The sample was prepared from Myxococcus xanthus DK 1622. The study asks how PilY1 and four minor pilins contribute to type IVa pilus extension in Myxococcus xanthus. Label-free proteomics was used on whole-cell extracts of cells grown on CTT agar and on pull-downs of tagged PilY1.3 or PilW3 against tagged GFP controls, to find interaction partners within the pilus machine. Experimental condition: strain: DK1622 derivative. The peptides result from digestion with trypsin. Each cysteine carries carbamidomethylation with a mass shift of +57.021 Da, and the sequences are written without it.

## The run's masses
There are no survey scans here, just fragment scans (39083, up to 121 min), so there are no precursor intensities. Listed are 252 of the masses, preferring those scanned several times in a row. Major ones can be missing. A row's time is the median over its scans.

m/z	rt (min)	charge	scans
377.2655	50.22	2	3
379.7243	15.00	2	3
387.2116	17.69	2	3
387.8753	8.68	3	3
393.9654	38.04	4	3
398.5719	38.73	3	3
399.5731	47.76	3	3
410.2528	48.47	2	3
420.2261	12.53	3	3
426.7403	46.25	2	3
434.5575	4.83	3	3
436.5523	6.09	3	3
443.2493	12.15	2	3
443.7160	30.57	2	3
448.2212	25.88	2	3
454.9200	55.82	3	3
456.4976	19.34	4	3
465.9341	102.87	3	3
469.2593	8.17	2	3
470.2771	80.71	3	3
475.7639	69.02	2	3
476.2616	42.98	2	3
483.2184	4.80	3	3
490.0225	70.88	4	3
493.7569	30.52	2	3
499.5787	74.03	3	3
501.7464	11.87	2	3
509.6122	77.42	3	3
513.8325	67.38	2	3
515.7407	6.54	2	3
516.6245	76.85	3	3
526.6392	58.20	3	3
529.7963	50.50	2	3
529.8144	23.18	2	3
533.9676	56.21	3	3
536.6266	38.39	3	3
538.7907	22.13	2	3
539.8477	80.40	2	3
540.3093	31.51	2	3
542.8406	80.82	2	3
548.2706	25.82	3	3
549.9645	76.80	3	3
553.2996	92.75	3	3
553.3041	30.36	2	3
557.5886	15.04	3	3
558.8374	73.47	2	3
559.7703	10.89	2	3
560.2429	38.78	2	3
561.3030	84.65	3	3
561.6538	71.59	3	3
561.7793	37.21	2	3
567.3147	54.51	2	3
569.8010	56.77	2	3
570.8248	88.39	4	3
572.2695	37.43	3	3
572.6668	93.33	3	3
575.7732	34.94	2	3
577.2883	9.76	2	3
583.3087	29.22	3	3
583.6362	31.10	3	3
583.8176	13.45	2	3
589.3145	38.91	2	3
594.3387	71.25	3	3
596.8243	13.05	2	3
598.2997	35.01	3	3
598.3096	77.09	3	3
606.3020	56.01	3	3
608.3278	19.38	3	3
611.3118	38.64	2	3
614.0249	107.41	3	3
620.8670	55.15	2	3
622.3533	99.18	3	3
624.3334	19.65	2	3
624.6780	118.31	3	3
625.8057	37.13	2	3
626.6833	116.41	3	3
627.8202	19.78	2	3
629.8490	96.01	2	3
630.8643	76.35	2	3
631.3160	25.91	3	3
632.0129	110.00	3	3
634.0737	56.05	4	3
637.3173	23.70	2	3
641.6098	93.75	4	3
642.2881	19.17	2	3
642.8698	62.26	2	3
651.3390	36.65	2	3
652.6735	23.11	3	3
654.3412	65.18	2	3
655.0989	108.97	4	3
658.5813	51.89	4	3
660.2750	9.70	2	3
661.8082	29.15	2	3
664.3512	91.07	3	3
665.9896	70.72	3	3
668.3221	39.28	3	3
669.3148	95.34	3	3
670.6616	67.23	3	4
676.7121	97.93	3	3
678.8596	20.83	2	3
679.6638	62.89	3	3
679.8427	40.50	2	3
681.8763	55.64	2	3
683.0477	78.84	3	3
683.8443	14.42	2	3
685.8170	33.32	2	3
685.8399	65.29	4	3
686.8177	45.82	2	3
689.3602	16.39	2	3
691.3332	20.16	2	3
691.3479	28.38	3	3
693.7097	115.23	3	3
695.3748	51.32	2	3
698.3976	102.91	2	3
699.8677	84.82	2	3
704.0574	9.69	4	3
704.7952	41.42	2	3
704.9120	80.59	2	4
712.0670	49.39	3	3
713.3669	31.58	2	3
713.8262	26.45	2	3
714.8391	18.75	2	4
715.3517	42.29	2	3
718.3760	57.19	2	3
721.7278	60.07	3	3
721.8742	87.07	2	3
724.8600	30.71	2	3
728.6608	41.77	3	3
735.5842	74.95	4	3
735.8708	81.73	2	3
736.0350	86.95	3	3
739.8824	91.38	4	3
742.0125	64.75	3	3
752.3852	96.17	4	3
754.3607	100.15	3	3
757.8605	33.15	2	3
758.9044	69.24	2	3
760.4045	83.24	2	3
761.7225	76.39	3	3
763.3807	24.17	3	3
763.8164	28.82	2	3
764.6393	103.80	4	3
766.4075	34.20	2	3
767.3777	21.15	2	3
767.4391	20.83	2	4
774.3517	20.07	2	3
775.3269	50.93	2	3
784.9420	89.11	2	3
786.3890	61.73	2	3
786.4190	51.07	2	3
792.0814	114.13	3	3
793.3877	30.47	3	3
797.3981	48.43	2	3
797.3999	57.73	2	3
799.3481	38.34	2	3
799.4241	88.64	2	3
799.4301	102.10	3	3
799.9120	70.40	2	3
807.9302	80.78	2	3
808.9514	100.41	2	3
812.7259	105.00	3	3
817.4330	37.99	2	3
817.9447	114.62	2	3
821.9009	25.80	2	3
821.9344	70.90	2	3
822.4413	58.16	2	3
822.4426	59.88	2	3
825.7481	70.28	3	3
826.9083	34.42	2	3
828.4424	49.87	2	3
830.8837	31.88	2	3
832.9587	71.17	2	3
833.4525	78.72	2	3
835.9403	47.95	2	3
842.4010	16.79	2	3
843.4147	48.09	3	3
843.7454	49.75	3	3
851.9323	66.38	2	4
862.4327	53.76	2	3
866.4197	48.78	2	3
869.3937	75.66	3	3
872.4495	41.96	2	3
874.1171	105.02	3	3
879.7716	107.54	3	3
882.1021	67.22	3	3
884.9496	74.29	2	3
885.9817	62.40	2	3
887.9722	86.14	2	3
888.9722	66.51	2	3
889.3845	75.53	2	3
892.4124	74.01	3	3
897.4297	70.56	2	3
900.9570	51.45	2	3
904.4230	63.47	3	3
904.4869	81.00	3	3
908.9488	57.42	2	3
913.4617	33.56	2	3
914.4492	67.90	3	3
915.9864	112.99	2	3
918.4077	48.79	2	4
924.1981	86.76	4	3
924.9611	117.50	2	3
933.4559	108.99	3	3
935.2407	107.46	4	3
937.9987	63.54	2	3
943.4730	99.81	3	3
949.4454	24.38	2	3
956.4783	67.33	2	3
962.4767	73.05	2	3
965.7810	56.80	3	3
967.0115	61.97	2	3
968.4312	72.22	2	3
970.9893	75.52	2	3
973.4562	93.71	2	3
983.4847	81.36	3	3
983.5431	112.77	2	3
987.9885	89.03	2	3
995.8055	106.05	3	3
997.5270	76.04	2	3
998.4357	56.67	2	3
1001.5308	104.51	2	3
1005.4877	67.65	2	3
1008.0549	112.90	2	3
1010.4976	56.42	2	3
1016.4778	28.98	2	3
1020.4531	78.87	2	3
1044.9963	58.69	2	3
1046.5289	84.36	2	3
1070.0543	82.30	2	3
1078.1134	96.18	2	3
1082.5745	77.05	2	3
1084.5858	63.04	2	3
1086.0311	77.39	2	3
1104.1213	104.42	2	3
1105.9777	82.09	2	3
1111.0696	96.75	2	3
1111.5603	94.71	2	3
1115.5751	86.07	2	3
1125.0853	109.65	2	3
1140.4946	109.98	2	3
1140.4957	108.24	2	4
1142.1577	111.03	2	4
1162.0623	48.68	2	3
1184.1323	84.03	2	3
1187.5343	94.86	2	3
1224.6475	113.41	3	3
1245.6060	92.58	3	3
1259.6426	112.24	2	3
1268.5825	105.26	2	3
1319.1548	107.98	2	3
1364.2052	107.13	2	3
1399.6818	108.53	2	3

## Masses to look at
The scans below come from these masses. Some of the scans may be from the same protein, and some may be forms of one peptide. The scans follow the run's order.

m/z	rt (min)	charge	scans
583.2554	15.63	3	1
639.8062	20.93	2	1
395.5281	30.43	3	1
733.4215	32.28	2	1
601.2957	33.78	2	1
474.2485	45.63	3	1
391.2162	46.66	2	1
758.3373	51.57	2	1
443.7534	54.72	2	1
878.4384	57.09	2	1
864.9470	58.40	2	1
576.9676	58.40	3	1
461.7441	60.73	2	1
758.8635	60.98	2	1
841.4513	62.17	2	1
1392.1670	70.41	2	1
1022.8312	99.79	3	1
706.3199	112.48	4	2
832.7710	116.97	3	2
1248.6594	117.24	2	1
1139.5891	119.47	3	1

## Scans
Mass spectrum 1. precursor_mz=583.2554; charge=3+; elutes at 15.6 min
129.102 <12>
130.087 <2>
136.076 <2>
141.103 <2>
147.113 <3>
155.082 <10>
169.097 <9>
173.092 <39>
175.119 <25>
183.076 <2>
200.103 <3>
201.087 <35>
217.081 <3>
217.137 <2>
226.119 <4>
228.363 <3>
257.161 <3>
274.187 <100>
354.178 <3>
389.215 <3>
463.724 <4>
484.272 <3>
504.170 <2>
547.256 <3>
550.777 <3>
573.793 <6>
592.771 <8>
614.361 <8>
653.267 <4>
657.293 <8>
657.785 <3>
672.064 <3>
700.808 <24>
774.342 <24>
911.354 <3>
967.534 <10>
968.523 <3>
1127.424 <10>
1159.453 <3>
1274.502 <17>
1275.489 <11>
Matched peaks:
y1 175.119
y2 274.187
y3 389.215
y7++ 463.724
y9++ 592.771
y10++ 657.293
y11++ 700.808
y12++ 774.342
b2 201.087
y2-NH3 257.161
b2-H2O 183.076
a2 173.092
SE internal 217.081
Proposed peptide: AEFSEEEHREDDVR (0.99)
Protein: DNA 3'-5' helicase (MXAN_3472, Q1D6Q4)

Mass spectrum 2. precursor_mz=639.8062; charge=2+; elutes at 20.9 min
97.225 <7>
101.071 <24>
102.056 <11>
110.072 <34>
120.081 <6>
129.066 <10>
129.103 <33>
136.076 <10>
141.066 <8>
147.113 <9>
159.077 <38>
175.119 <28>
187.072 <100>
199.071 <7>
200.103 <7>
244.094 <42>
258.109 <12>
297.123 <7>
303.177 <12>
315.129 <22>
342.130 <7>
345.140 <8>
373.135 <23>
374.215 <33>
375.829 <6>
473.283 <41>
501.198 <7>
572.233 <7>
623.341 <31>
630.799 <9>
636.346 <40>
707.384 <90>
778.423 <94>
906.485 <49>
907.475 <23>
Matched peaks:
y1 175.119
y2 303.177
y3 374.215
y4 473.283
y5 636.346
y6 707.384
y7 778.423
y8 906.485
b2 187.072
b3 244.094
b4 373.135
b5 501.198
b6 572.233
a2 159.077
a4 345.140
p-H2O++ 630.799
AG internal 129.066
QA internal 200.103
EQ internal 258.109
GEQ internal 315.129
Imm-Q 101.071
Imm-E 102.056
Imm-Y 136.076
Proposed peptide: DAGEQAAYVAQR (0.99)
Protein: DNA 3'-5' helicase (MXAN_3472, Q1D6Q4)

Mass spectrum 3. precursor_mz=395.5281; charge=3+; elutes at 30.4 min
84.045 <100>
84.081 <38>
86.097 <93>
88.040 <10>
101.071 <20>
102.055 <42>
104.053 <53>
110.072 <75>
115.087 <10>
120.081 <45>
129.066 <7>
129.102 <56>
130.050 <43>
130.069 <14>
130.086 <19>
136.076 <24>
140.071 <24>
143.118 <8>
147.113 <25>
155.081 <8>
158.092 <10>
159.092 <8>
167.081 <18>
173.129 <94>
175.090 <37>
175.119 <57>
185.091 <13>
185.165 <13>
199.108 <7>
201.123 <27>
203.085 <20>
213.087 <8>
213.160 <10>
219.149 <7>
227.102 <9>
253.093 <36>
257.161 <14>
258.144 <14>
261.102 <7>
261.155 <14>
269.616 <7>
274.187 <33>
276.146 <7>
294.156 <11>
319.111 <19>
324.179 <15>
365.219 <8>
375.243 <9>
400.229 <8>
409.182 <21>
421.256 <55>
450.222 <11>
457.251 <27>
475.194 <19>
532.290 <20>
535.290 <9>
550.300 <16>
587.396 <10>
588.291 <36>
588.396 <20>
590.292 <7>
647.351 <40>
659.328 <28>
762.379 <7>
Matched peaks:
y1 175.119
y6 647.351
y6++ 324.179
y7 762.379
y8++ 450.222
b5++ 269.616
y1-NH3 158.092
a1 88.040
a3 258.144
Imm-L/I 86.097
Imm-H 110.072
Proposed peptide: DGIHDVSNATR (0.90)
Protein: Arginine kinase (MXAN_2252, Q1DA50)

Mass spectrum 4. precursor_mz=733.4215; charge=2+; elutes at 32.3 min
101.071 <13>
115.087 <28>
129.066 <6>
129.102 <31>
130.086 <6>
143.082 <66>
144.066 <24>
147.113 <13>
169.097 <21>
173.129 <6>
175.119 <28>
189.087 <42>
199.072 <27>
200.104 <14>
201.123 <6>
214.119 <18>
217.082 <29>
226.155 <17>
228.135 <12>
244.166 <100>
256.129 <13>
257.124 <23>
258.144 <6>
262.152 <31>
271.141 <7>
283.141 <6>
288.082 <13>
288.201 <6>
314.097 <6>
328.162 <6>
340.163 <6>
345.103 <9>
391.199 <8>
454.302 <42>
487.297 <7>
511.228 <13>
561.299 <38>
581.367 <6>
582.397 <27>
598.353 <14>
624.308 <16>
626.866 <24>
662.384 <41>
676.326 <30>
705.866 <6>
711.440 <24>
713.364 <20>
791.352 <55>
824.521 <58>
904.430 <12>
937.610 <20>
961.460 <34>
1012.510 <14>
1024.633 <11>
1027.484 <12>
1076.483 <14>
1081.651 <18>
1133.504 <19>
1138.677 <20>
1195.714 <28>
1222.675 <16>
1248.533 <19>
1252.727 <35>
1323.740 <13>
Matched peaks:
y1 147.113
y2 244.166
y4 454.302
y5 582.397
y6 711.440
y7 824.521
y8 937.610
y9 1024.633
y10 1081.651
y11 1138.677
y12 1195.714
y12++ 598.353
y13 1252.727
y13++ 626.866
y14++ 662.384
b2 143.082
b3 214.119
b4 271.141
b5 328.162
b14 1222.675
y1-H2O 129.102
y1-NH3 130.086
y2-H2O 226.155
b8-H2O 511.228
b9-H2O 624.308
a2 115.087
AG-CO internal 101.071
AG internal 129.066
SI-CO internal 173.129
AAG internal 200.104
SI internal 201.123
AAGG internal 257.124
EK internal 258.144
Proposed peptide: AAAGGGGSIIEKPLPK (0.99)
Protein: NAD-dependent epimerase/dehydratase family protein (MXAN_3506, Q1D6M3)
Probable second peptide in the scan: DTDGDGLDDGLESR (2+), giving y1 175.119, b2 217.082, y2 262.152, y5 561.299, y6 676.326, y7 791.352, y9 961.460, y10 1076.483, y11 1133.504, y12 1248.533

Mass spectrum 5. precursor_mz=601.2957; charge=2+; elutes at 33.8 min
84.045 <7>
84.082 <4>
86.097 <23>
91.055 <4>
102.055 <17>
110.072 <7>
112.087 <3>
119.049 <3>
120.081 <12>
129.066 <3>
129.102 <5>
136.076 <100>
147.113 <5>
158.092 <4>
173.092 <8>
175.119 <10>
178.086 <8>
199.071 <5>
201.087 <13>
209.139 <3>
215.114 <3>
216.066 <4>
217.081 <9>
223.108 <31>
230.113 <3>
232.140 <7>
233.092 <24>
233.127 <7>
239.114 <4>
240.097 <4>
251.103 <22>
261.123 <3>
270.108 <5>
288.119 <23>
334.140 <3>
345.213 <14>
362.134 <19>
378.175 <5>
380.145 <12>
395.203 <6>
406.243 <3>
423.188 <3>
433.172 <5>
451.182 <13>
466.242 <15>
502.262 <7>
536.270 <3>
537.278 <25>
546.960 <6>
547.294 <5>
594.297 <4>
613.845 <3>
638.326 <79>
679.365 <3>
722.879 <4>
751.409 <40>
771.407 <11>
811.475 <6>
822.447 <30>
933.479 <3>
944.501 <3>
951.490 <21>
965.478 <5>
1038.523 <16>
Matched peaks:
y1 175.119
y2 232.140
y3 395.203
y4 466.242
y5 537.278
y6 638.326
y7 751.409
y8 822.447
y9 951.490
y10 1038.523
b2 251.103
b3 380.145
b4 451.182
y1-NH3 158.092
y2-NH3 215.114
y3-NH3 378.175
y9-H2O 933.479
b2-H2O 233.092
b3-H2O 362.134
b4-H2O 433.172
a2 223.108
a4 423.188
TA internal 173.092
SE-H2O internal 199.071
EA internal 201.087
SE internal 217.081
SEA-H2O internal 270.108
SEA internal 288.119
Imm-E-H2O 84.045
Imm-L/I 86.097
Imm-E 102.055
Imm-R-NH3 112.087
Imm-Y 136.076
Proposed peptide: YSEAITAAYGR (0.99)
Protein: NAD-dependent epimerase/dehydratase family protein (MXAN_3506, Q1D6M3)

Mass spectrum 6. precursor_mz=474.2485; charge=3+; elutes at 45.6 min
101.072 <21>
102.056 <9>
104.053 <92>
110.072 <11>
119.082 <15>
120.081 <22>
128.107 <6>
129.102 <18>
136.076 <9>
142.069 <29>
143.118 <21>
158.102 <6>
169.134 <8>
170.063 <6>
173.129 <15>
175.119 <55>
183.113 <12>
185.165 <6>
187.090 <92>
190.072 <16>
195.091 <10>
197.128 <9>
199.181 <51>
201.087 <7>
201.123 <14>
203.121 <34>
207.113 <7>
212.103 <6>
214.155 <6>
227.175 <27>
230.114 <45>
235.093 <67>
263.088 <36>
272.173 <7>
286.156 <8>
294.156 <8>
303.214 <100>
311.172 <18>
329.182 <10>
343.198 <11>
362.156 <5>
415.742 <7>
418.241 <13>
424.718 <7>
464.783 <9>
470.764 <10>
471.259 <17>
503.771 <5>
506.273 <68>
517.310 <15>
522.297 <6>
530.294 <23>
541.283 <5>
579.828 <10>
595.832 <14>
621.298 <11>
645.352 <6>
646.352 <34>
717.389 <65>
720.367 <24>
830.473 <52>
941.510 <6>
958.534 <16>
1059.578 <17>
Matched peaks:
y1 175.119
y2 303.214
y3 418.241
y4 517.310
y5 646.352
y6 717.389
y7 830.473
y7++ 415.742
y8 958.534
y9 1059.578
y9++ 530.294
y10++ 579.828
y11++ 645.352
b2 263.088
b3 362.156
y8-NH3 941.510
y8-H2O++ 470.764
y8-NH3++ 471.259
a2 235.093
VT-CO internal 173.129
VT-H2O internal 183.113
AE internal 201.087
VT internal 201.123
TQ-H2O internal 212.103
TQ internal 230.114
VTQ-H2O internal 311.172
VTQ internal 329.182
TQL internal 343.198
Imm-Q 101.072
Imm-E 102.056
Imm-M 104.053
Proposed peptide: MMVTQLAEVDKR (0.99)
Protein: Uncharacterized protein (MXAN_0572, Q1DET2)

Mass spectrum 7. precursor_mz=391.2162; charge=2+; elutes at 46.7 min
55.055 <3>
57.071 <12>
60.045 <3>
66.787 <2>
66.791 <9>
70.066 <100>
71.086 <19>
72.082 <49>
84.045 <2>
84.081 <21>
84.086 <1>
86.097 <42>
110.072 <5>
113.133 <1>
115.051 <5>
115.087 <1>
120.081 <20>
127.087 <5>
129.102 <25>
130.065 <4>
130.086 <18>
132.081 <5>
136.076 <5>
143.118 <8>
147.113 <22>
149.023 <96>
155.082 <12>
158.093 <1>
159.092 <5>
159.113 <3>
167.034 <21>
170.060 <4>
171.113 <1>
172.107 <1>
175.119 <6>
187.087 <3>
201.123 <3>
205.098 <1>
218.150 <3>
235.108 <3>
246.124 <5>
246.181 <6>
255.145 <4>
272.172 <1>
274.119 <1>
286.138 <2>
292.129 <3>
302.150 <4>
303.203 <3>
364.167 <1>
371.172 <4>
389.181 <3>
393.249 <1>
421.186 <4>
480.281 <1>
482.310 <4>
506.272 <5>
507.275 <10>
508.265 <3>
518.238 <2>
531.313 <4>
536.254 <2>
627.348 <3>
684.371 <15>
Matched peaks:
y1 147.113
y2 246.181
y3 393.249
y4 480.281
y5 627.348
y6 684.371
b2 155.082
b3 302.150
b4 389.181
b5 536.254
y1-H2O 129.102
y1-NH3 130.086
b4-H2O 371.172
b5-H2O 518.238
a2 127.087
GF internal 205.098
FS internal 235.108
GFS-H2O internal 274.119
GFS internal 292.129
Imm-S 60.045
Imm-P 70.066
Imm-V 72.082
Imm-K-NH3 84.081
Imm-F 120.081
Proposed peptide: PGFSFVK (0.99)
Protein: NAD-dependent epimerase/dehydratase family protein (MXAN_3506, Q1D6M3)

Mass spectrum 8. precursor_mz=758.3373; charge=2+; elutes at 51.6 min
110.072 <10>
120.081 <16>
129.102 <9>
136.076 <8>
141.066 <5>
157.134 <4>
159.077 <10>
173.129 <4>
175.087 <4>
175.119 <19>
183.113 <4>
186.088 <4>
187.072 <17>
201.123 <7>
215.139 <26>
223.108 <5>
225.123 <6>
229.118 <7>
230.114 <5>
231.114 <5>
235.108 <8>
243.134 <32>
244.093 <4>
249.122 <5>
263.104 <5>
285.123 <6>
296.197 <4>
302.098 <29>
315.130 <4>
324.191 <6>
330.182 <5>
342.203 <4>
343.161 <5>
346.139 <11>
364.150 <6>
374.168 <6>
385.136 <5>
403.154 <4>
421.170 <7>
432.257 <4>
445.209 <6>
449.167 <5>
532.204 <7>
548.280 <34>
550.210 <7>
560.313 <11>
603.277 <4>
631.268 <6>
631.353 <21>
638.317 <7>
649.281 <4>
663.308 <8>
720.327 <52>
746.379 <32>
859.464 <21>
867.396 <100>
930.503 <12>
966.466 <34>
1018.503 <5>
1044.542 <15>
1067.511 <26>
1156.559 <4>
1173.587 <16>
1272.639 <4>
Matched peaks:
y1 175.119
y5 548.280
y6 663.308
y7 720.327
y8 867.396
y9 966.466
y10 1067.511
b2 187.072
b3 302.098
b4 449.167
b5 550.210
b6 649.281
b5-H2O 532.204
b6-H2O 631.268
a2 159.077
a4 421.170
TV-CO internal 173.129
TV-H2O internal 183.113
TV internal 201.123
QT internal 230.114
FT-H2O internal 231.114
DF-CO internal 235.108
FT internal 249.122
DF internal 263.104
DFT-H2O internal 346.139
DFT internal 364.150
GSQT internal 374.168
Imm-F 120.081
Proposed peptide: GEDFTVFGDGSQTR (0.99)
Protein: NAD-dependent epimerase/dehydratase family protein (MXAN_3506, Q1D6M3)

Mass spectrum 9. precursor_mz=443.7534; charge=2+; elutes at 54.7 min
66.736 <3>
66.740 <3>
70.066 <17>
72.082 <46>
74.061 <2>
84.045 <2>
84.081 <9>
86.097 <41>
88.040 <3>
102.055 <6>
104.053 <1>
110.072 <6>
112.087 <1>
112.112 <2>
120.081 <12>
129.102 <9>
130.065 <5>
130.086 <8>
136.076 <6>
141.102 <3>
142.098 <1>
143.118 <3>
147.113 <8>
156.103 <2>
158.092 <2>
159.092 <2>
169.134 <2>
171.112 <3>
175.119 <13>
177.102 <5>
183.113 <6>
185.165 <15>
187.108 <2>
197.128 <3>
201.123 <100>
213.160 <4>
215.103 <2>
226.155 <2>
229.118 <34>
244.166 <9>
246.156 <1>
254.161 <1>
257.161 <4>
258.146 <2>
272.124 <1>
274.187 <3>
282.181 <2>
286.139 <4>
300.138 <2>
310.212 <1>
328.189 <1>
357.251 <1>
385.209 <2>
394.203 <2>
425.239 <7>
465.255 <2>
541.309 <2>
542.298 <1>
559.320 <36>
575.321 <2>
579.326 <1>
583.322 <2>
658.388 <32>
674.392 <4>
Matched peaks:
y1 175.119
y2 274.187
y5 559.320
y6 658.388
b2 229.118
b3 328.189
y1-NH3 158.092
y2-NH3 257.161
y5-H2O 541.309
y5-NH3 542.298
a1 88.040
a2 201.123
GL-CO internal 143.118
GL internal 171.112
LV-CO internal 185.165
VD-CO internal 187.108
LV internal 213.160
VD internal 215.103
VDG internal 272.124
DGL internal 286.139
LVDG internal 385.209
Imm-V 72.082
Imm-L/I 86.097
Imm-R-NH3 112.087
Proposed peptide: DLVDGLVR (0.90)
Protein: NAD-dependent epimerase/dehydratase family protein (MXAN_3506, Q1D6M3)

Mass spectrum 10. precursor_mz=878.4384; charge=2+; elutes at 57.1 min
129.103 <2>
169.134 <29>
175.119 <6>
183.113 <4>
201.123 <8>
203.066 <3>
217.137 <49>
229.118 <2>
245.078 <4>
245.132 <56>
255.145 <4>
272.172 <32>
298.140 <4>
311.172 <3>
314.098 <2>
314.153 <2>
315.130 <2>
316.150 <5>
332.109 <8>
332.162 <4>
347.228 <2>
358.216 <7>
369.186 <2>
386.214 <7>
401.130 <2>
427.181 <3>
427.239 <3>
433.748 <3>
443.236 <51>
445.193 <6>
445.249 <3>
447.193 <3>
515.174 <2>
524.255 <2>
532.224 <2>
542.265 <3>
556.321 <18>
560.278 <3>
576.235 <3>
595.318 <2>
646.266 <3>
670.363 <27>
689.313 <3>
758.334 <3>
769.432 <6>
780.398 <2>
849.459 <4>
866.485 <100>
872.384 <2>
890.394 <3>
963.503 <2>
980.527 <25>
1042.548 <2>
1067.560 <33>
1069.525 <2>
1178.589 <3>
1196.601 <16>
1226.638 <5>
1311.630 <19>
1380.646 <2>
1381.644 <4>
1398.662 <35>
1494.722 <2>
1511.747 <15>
Matched peaks:
y1 175.119
y2 272.172
y3 386.214
y4 443.236
y5 556.321
y6 670.363
y7 769.432
y8 866.485
y8++ 433.748
y9 980.527
y10 1067.560
y11 1196.601
y12 1311.630
y13 1398.662
y14 1511.747
b2 245.132
b3 358.216
b4 445.249
b5 560.278
b6 689.313
b8 890.394
y2-NH3 255.145
y3-NH3 369.186
y8-NH3 849.459
y9-NH3 963.503
y11-H2O 1178.589
y13-H2O 1380.646
y13-NH3 1381.644
y14-NH3 1494.722
b4-H2O 427.239
b5-H2O 542.265
b7-H2O 758.334
b8-H2O 872.384
a2 217.137
LS-H2O internal 183.113
LS internal 201.123
SD internal 203.066
DE internal 245.078
LSD-H2O internal 298.140
NPV internal 311.172
SDE-H2O internal 314.098
MLS-H2O internal 314.153
LSD internal 316.150
SDE internal 332.109
MLS internal 332.162
LSDE internal 445.193
MLSD internal 447.193
PVNIGN internal 595.318
Proposed peptide: LMLSDESNPVNIGNPR (0.99)
Protein: NAD-dependent epimerase/dehydratase family protein (MXAN_3506, Q1D6M3)

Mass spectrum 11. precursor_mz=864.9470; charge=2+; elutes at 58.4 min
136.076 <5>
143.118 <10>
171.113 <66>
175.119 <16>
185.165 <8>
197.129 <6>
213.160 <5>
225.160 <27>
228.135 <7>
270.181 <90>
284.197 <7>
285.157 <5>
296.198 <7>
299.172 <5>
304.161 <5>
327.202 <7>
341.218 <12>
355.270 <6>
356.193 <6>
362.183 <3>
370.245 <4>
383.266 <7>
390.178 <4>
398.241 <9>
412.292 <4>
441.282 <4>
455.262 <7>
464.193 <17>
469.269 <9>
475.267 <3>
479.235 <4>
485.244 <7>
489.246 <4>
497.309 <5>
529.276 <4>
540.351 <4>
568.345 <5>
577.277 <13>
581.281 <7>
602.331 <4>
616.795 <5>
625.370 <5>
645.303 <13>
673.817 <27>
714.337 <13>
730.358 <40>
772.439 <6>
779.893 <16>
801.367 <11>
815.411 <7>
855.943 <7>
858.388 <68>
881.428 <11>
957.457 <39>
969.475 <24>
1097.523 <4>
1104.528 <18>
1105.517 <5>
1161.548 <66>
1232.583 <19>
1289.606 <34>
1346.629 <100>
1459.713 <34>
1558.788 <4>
Matched peaks:
y1 175.119
y2 304.161
y3 464.193
y4 577.277
y5 714.337
y6 801.367
y7 858.388
y8 957.457
y8++ 479.235
y9 1104.528
y10 1161.548
y10++ 581.281
y11 1232.583
y11++ 616.795
y12 1289.606
y12++ 645.303
y13 1346.629
y13++ 673.817
y14 1459.713
y14++ 730.358
y15 1558.788
y15++ 779.893
y16++ 815.411
b2 171.113
b3 270.181
b4 383.266
b6 497.309
b7 568.345
b8 625.370
b9 772.439
a2 143.118
a4 355.270
a7 540.351
p-H2O++ 855.943
VL-CO internal 185.165
VL internal 213.160
LGG internal 228.135
AVL internal 284.197
LGGA internal 299.172
VLGG internal 327.202
AVLG internal 341.218
Proposed peptide: VAVLGGAGFVGSHLCER (0.99)
Protein: NAD-dependent epimerase/dehydratase family protein (MXAN_3506, Q1D6M3)

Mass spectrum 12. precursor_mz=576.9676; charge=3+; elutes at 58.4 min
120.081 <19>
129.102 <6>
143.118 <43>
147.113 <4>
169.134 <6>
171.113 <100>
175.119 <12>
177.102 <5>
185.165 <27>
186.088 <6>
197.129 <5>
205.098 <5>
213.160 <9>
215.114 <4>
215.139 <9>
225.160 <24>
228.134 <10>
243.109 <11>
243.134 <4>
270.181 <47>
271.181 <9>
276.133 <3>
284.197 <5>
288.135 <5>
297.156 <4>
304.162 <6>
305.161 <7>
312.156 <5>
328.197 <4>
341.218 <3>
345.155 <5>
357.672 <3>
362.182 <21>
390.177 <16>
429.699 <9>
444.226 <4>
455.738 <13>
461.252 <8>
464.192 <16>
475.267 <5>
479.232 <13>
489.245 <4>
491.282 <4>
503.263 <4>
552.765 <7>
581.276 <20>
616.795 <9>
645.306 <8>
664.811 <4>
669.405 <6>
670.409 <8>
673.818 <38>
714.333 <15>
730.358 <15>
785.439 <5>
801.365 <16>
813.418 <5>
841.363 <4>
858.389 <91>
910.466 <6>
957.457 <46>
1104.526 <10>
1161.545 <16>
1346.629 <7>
The same neutral mass as scan 11, in a different charge state and at about the same time. Shared peaks include that scan's y9, y10, y10++, y11++, y12++, y13, y13++ and y14++.
Matched peaks:
y1 175.119
y2 304.162
y3 464.192
y5 714.333
y5++ 357.672
y6 801.365
y7 858.389
y7++ 429.699
y8 957.457
y8++ 479.232
y9 1104.526
y9++ 552.765
y10 1161.545
y10++ 581.276
y11++ 616.795
y12++ 645.306
y13 1346.629
y13++ 673.818
y14++ 730.358
b2 171.113
b3 270.181
y7-NH3 841.363
y13-H2O++ 664.811
a2 143.118
GF-CO internal 177.102
VL-CO internal 185.165
GGA internal 186.088
GF internal 205.098
VL internal 213.160
LGG internal 228.134
GGAG internal 243.109
AGF internal 276.133
AVL internal 284.197
AVLG internal 341.218
Imm-F 120.081
Proposed peptide: VAVLGGAGFVGSHLCER (0.99)
Protein: NAD-dependent epimerase/dehydratase family protein (MXAN_3506, Q1D6M3)

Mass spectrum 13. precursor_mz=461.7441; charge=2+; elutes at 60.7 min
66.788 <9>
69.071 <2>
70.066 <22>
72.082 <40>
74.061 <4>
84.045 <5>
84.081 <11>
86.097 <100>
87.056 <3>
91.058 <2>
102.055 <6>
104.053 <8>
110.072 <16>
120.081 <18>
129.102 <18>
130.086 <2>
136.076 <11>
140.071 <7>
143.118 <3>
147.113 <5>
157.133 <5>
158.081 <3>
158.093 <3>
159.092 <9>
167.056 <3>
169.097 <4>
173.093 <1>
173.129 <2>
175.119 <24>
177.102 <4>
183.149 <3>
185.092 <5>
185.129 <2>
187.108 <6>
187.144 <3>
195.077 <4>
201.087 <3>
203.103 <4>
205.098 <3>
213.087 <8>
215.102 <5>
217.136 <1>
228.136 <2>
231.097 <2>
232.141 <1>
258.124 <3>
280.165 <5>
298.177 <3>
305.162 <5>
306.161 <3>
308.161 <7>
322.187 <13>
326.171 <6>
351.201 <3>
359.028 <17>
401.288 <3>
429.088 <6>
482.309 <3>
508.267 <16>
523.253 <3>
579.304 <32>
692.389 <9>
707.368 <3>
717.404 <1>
Matched peaks:
y1 175.119
y2 322.187
y3 508.267
y4 579.304
y5 692.389
b2 231.097
y1-NH3 158.093
y2-NH3 305.162
b2-H2O 213.087
b3-H2O 326.171
a1 102.055
a2 203.103
IA-CO internal 157.133
IA internal 185.129
AW internal 258.124
Imm-T 74.061
Imm-E-H2O 84.045
Imm-L/I 86.097
Imm-F 120.081
Imm-W 159.092
Proposed peptide: ETIAWFR (0.99)
Protein: NAD-dependent epimerase/dehydratase family protein (MXAN_3506, Q1D6M3)

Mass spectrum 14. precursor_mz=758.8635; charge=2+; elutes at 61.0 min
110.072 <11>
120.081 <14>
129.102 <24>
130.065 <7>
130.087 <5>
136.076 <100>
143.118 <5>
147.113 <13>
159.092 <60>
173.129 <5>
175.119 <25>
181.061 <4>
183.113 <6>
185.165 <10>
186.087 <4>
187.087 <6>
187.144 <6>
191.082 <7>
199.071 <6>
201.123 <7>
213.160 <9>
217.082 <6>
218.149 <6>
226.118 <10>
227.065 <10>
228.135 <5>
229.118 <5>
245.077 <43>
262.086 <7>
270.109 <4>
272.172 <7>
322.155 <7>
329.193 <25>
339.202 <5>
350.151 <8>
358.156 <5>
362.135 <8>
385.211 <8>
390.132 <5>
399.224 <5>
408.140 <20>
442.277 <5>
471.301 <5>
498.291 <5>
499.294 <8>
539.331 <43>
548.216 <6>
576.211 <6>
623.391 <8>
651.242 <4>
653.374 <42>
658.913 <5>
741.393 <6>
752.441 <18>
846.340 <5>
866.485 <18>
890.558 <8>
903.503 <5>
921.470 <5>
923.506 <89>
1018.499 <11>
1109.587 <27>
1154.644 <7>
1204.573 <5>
Matched peaks:
y1 175.119
y2 272.172
y3 329.193
y4 442.277
y5 539.331
y6 653.374
y7 752.441
y8 866.485
y9 923.506
y10 1109.587
b2 245.077
b3 408.140
b5 651.242
b2-H2O 227.065
b3-H2O 390.132
b4-H2O 576.211
b7-H2O 846.340
a2 217.082
YW-CO internal 322.155
YW internal 350.151
Imm-Y 136.076
Imm-W 159.092
Proposed peptide: EDYWGNVNPIGPR (0.99)
Protein: NAD-dependent epimerase/dehydratase family protein (MXAN_3506, Q1D6M3)

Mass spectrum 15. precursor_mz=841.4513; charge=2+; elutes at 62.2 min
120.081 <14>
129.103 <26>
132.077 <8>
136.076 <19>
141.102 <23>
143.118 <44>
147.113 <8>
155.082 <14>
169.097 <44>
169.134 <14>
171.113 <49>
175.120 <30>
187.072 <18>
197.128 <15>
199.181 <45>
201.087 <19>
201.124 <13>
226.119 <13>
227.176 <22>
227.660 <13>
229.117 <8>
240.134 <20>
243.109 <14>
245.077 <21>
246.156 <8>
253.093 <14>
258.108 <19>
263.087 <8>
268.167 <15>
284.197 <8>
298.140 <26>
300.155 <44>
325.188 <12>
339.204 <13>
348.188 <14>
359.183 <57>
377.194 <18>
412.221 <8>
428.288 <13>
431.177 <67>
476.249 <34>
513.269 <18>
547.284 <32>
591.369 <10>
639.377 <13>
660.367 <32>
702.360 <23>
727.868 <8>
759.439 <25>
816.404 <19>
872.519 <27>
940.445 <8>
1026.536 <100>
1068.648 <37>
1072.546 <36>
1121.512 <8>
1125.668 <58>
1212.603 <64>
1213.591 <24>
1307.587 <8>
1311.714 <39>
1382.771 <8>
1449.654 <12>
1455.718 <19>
Matched peaks:
y1 147.113
y4 348.188
y6 476.249
y7 547.284
y8 660.367
y9 759.439
y10 872.519
y12 1068.648
y13 1125.668
y15 1311.714
y16 1382.771
b2 171.113
b3 300.155
y1-H2O 129.103
a2 143.118
EAG internal 258.108
VIA internal 284.197
Proposed peptide: AVEAGEGPVLVIAGAGSGK (0.90)
Protein: DNA 3'-5' helicase (MXAN_3472, Q1D6Q4)

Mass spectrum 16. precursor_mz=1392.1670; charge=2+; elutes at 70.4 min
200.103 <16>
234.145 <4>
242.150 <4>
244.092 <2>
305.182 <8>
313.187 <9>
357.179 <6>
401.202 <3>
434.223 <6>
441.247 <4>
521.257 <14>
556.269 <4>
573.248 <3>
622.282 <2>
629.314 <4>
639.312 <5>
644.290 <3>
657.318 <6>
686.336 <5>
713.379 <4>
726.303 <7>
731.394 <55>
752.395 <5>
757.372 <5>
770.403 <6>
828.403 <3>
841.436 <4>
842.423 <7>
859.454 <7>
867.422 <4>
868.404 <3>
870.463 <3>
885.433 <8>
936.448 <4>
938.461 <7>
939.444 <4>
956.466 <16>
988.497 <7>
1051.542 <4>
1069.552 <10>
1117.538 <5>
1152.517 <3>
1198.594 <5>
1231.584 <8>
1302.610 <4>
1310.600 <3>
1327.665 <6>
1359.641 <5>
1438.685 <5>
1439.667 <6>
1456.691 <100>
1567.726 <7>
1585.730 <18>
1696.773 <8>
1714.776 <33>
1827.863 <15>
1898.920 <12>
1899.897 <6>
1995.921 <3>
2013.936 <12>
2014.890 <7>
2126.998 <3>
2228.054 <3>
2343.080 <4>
Matched peaks:
y2 234.145
y3 305.182
y4 434.223
y5 521.257
y7 731.394
y8 859.454
y9 988.497
y10 1117.538
y11 1231.584
y12 1302.610
y13 1359.641
y14 1456.691
y15 1585.730
y16 1714.776
y17 1827.863
y19 2013.936
y20 2126.998
y21 2228.054
y22 2343.080
b2 200.103
b3 313.187
b4 441.247
b5 556.269
b6 657.318
b7 770.403
b8 885.433
b9 956.466
b10 1069.552
b11 1198.594
y7-H2O 713.379
y8-H2O 841.436
y8-NH3 842.423
y14-H2O 1438.685
y14-NH3 1439.667
y15-H2O 1567.726
y16-H2O 1696.773
y19-H2O 1995.921
b6-H2O 639.312
b7-H2O 752.395
b8-H2O 867.422
b8-NH3 868.404
b9-H2O 938.461
b9-NH3 939.444
b10-H2O 1051.542
b12-NH3 1310.600
QL internal 242.150
QD internal 244.092
LQD internal 357.179
TLDA internal 401.202
Proposed peptide: AQLQDTLDAIEEPGANEEQPLSEASK (0.99)
Protein: Uncharacterized protein (MXAN_0572, Q1DET2)

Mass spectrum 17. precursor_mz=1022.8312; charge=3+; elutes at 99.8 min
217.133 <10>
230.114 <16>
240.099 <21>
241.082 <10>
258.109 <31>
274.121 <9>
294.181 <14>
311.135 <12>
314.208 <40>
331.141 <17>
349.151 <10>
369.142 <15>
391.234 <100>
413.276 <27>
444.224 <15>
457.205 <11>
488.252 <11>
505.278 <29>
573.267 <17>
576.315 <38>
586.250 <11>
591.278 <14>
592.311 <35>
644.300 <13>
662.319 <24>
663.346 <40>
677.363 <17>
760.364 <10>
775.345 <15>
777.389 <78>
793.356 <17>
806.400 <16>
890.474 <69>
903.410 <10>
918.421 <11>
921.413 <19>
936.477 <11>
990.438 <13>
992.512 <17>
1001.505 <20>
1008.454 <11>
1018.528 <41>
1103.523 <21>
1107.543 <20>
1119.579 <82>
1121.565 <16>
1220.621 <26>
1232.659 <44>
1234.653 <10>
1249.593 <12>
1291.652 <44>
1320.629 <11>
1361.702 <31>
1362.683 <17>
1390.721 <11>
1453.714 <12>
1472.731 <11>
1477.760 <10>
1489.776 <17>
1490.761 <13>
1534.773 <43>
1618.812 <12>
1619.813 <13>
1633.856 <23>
Matched peaks:
y2 294.181
y3 391.234
y4 505.278
y5 592.311
y6 663.346
y7 777.389
y8 890.474
y9 1018.528
y10 1119.579
y11 1232.659
y12 1361.702
y13 1489.776
y14 1618.812
b4 349.151
b6 591.278
b7 662.319
b8 793.356
b9 921.413
b10 1008.454
b12 1249.593
b13 1320.629
y4-NH3 488.252
y7-NH3 760.364
y9-NH3 1001.505
y13-NH3 1472.731
b4-H2O 331.141
b5-H2O 444.224
b6-H2O 573.267
b7-H2O 644.300
b8-H2O 775.345
b9-H2O 903.410
b10-H2O 990.438
b11-H2O 1103.523
TQ internal 230.114
QE-H2O internal 240.099
QE internal 258.109
QAQE internal 457.205
y14 iso1 1619.813
Proposed peptide: FGGSIEAMQSIQAQEQELTQLNASNPFK (0.99)
Protein: Uncharacterized protein (MXAN_0572, Q1DET2)
Probable second peptide in the scan: SLLVVGSVALDSVETPFGQK (2+), giving b3 314.208, b4 413.276, y5 576.315, y6 677.363, y7 806.400, y9 992.512, y11 1220.621, y12 1291.652, y13 1390.721, y14 1477.760, y15 1534.773

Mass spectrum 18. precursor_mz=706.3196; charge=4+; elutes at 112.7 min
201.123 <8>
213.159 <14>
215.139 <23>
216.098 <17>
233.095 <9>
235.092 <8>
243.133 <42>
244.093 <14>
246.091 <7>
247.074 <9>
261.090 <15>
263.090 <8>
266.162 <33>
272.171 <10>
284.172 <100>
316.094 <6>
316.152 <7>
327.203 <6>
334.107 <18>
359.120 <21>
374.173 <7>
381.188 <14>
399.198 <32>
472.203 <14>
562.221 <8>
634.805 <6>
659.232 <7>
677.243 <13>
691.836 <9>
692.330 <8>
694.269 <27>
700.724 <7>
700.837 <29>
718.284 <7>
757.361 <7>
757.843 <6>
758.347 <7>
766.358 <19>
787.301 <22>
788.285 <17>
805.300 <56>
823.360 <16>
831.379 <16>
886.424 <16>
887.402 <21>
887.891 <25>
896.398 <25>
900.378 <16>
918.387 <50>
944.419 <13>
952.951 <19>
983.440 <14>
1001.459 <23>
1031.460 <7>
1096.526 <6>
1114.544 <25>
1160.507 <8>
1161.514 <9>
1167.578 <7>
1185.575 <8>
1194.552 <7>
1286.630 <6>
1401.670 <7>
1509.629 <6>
Matched peaks: no ion series assigned
Proposed peptide: unknown

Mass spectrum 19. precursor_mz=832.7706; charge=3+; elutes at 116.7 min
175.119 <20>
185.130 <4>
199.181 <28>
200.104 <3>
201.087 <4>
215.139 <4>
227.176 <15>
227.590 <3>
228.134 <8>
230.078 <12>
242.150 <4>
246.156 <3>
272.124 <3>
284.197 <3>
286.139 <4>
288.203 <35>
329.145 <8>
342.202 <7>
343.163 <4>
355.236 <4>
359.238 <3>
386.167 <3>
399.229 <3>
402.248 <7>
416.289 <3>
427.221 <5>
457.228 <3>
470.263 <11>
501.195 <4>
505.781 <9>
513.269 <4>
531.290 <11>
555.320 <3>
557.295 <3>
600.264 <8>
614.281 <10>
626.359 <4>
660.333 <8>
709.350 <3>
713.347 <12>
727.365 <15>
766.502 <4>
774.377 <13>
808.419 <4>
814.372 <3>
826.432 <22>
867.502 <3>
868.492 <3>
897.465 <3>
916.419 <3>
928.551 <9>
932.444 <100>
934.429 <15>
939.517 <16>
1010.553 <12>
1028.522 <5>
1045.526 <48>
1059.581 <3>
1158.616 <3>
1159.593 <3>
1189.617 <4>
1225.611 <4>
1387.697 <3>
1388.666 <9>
Matched peaks:
y1 175.119
y2 288.203
y3 402.248
y4 531.290
y5 660.333
y6 774.377
y8 932.444
y9 1045.526
y10 1158.616
y12 1387.697
b2 227.176
b3 342.202
b4 457.228
b8 727.365
b9 826.432
b10 939.517
b11 1010.553
y7-NH3 814.372
b8-H2O 709.350
b9-H2O 808.419
a2 199.181
IA internal 185.130
GAA internal 200.104
IT internal 215.139
NL internal 228.134
DN internal 230.078
AAV internal 242.150
AVI internal 284.197
AVD internal 286.139
VDN internal 329.145
DNL internal 343.163
AAVI internal 355.236
Proposed peptide: LLDDGAAAVIAVDNLITGNEENLR (0.99)
Protein: NAD-dependent epimerase/dehydratase family protein (MXAN_3506, Q1D6M3)

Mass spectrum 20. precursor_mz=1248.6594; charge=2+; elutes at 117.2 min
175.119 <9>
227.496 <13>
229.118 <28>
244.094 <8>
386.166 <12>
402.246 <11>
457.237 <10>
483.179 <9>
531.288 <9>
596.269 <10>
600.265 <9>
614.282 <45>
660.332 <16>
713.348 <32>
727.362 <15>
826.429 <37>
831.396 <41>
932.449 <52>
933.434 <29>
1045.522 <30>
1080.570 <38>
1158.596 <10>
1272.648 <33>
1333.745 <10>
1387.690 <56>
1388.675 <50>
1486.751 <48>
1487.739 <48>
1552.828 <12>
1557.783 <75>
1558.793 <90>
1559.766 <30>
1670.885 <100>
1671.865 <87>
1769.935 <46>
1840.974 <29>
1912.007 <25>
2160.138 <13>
The same neutral mass as scan 19, at another charge. Recurring here: scan 19's y1, y3, y4, y5, y8, y9, y10 and y12.
Matched peaks:
y1 175.119
y3 402.246
y4 531.288
y5 660.332
y7 831.396
y8 932.449
y9 1045.522
y10 1158.596
y11 1272.648
y12 1387.690
y13 1486.751
y14 1557.783
y15 1670.885
y16 1769.935
y17 1840.974
y18 1912.007
b8 727.362
b9 826.429
LD internal 229.118
NE internal 244.094
y14 iso1 1558.793
Proposed peptide: LLDDGAAAVIAVDNLITGNEENLR (0.90)
Protein: NAD-dependent epimerase/dehydratase family protein (MXAN_3506, Q1D6M3)

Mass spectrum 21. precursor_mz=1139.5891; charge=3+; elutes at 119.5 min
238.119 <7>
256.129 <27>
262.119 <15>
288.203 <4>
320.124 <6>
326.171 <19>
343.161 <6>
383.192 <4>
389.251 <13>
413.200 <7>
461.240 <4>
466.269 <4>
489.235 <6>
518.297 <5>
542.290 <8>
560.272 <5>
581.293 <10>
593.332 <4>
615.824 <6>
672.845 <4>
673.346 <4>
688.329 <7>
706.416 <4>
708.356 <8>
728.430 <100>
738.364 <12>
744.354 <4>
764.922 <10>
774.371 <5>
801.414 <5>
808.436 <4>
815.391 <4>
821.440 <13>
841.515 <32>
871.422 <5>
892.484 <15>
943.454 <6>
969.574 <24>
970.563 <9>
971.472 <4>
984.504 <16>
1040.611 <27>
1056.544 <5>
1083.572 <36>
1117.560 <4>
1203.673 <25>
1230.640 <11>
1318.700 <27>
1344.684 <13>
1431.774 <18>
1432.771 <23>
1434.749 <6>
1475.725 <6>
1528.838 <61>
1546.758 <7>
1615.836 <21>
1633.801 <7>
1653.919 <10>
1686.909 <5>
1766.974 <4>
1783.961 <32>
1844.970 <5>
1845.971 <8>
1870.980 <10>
Matched peaks:
y2 288.203
y3 389.251
y4 518.297
y6 728.430
y7 841.515
y8 969.574
y9 1040.611
y10 1203.673
y11 1318.700
y12 1431.774
y13 1528.838
y13++ 764.922
y14++ 808.436
y15 1686.909
y16 1783.961
y16++ 892.484
y17 1870.980
b6 593.332
b7 706.416
b8 821.440
b9 984.504
b10 1083.572
b11 1230.640
b12 1344.684
b13 1475.725
b14 1546.758
b15 1633.801
ASP-H2O internal 238.119
ASP internal 256.129
FN internal 262.119
PVE internal 326.171
SPAS internal 343.161
PVEG internal 383.192
SPID internal 413.200
PASPI internal 466.269
PLDY internal 489.235
PIDYA internal 560.272
PASPID internal 581.293
PIDYAQ internal 688.329
y12 iso1 1432.771
Proposed peptide: IPVEGPLDYVFNMASPASPIDYAQLPLETLR (0.95)
Protein: NAD-dependent epimerase/dehydratase family protein (MXAN_3506, Q1D6M3)

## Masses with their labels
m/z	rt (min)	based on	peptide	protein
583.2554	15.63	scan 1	AEFSEEEHREDDVR	DNA 3'-5' helicase (Q1D6Q4)
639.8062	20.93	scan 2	DAGEQAAYVAQR	DNA 3'-5' helicase (Q1D6Q4)
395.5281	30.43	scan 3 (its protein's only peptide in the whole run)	DGIHDVSNATR	Arginine kinase (Q1DA50) (rests on one peptide)
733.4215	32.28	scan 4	AAAGGGGSIIEKPLPK	NAD-dependent epimerase/dehydratase family protein (Q1D6M3)
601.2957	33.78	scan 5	YSEAITAAYGR	NAD-dependent epimerase/dehydratase family protein (Q1D6M3)
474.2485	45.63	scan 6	MMVTQLAEVDKR	Uncharacterized protein (Q1DET2)
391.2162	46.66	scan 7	PGFSFVK	NAD-dependent epimerase/dehydratase family protein (Q1D6M3)
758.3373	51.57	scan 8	GEDFTVFGDGSQTR	NAD-dependent epimerase/dehydratase family protein (Q1D6M3)
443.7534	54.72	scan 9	DLVDGLVR	NAD-dependent epimerase/dehydratase family protein (Q1D6M3)
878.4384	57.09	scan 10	LMLSDESNPVNIGNPR	NAD-dependent epimerase/dehydratase family protein (Q1D6M3)
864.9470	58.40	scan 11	VAVLGGAGFVGSHLCER	NAD-dependent epimerase/dehydratase family protein (Q1D6M3)
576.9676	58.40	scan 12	VAVLGGAGFVGSHLCER	NAD-dependent epimerase/dehydratase family protein (Q1D6M3)
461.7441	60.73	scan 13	ETIAWFR	NAD-dependent epimerase/dehydratase family protein (Q1D6M3)
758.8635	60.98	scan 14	EDYWGNVNPIGPR	NAD-dependent epimerase/dehydratase family protein (Q1D6M3)
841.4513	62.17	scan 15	AVEAGEGPVLVIAGAGSGK	DNA 3'-5' helicase (Q1D6Q4)
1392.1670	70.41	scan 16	AQLQDTLDAIEEPGANEEQPLSEASK	Uncharacterized protein (Q1DET2)
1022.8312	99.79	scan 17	FGGSIEAMQSIQAQEQELTQLNASNPFK	Uncharacterized protein (Q1DET2)
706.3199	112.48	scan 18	no label	-
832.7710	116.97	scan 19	LLDDGAAAVIAVDNLITGNEENLR	NAD-dependent epimerase/dehydratase family protein (Q1D6M3)
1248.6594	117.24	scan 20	LLDDGAAAVIAVDNLITGNEENLR	NAD-dependent epimerase/dehydratase family protein (Q1D6M3)
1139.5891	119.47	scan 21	IPVEGPLDYVFNMASPASPIDYAQLPLETLR	NAD-dependent epimerase/dehydratase family protein (Q1D6M3)

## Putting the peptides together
- Scans 1, 2 and 15: 3 peptides of DNA 3'-5' helicase (MXAN_3472, Q1D6Q4). These scans cover residues 32-50, 347-358 and 518-531 of its 692 residues.
- Scans 4, 5, 7, 8, 9, 10, 11, 12, 13, 14, 19, 20 and 21: 11 peptides of NAD-dependent epimerase/dehydratase family protein (MXAN_3506, Q1D6M3). These scans cover residues 6-46, 52-58, 65-95, 134-146, 155-165, 202-215, 222-245, 258-273 and 304-310 of its 319 residues.
- Scans 6, 16 and 17: 3 peptides of Uncharacterized protein (MXAN_0572, Q1DET2). These scans cover residues 34-61, 178-189 and 208-233 of its 276 residues.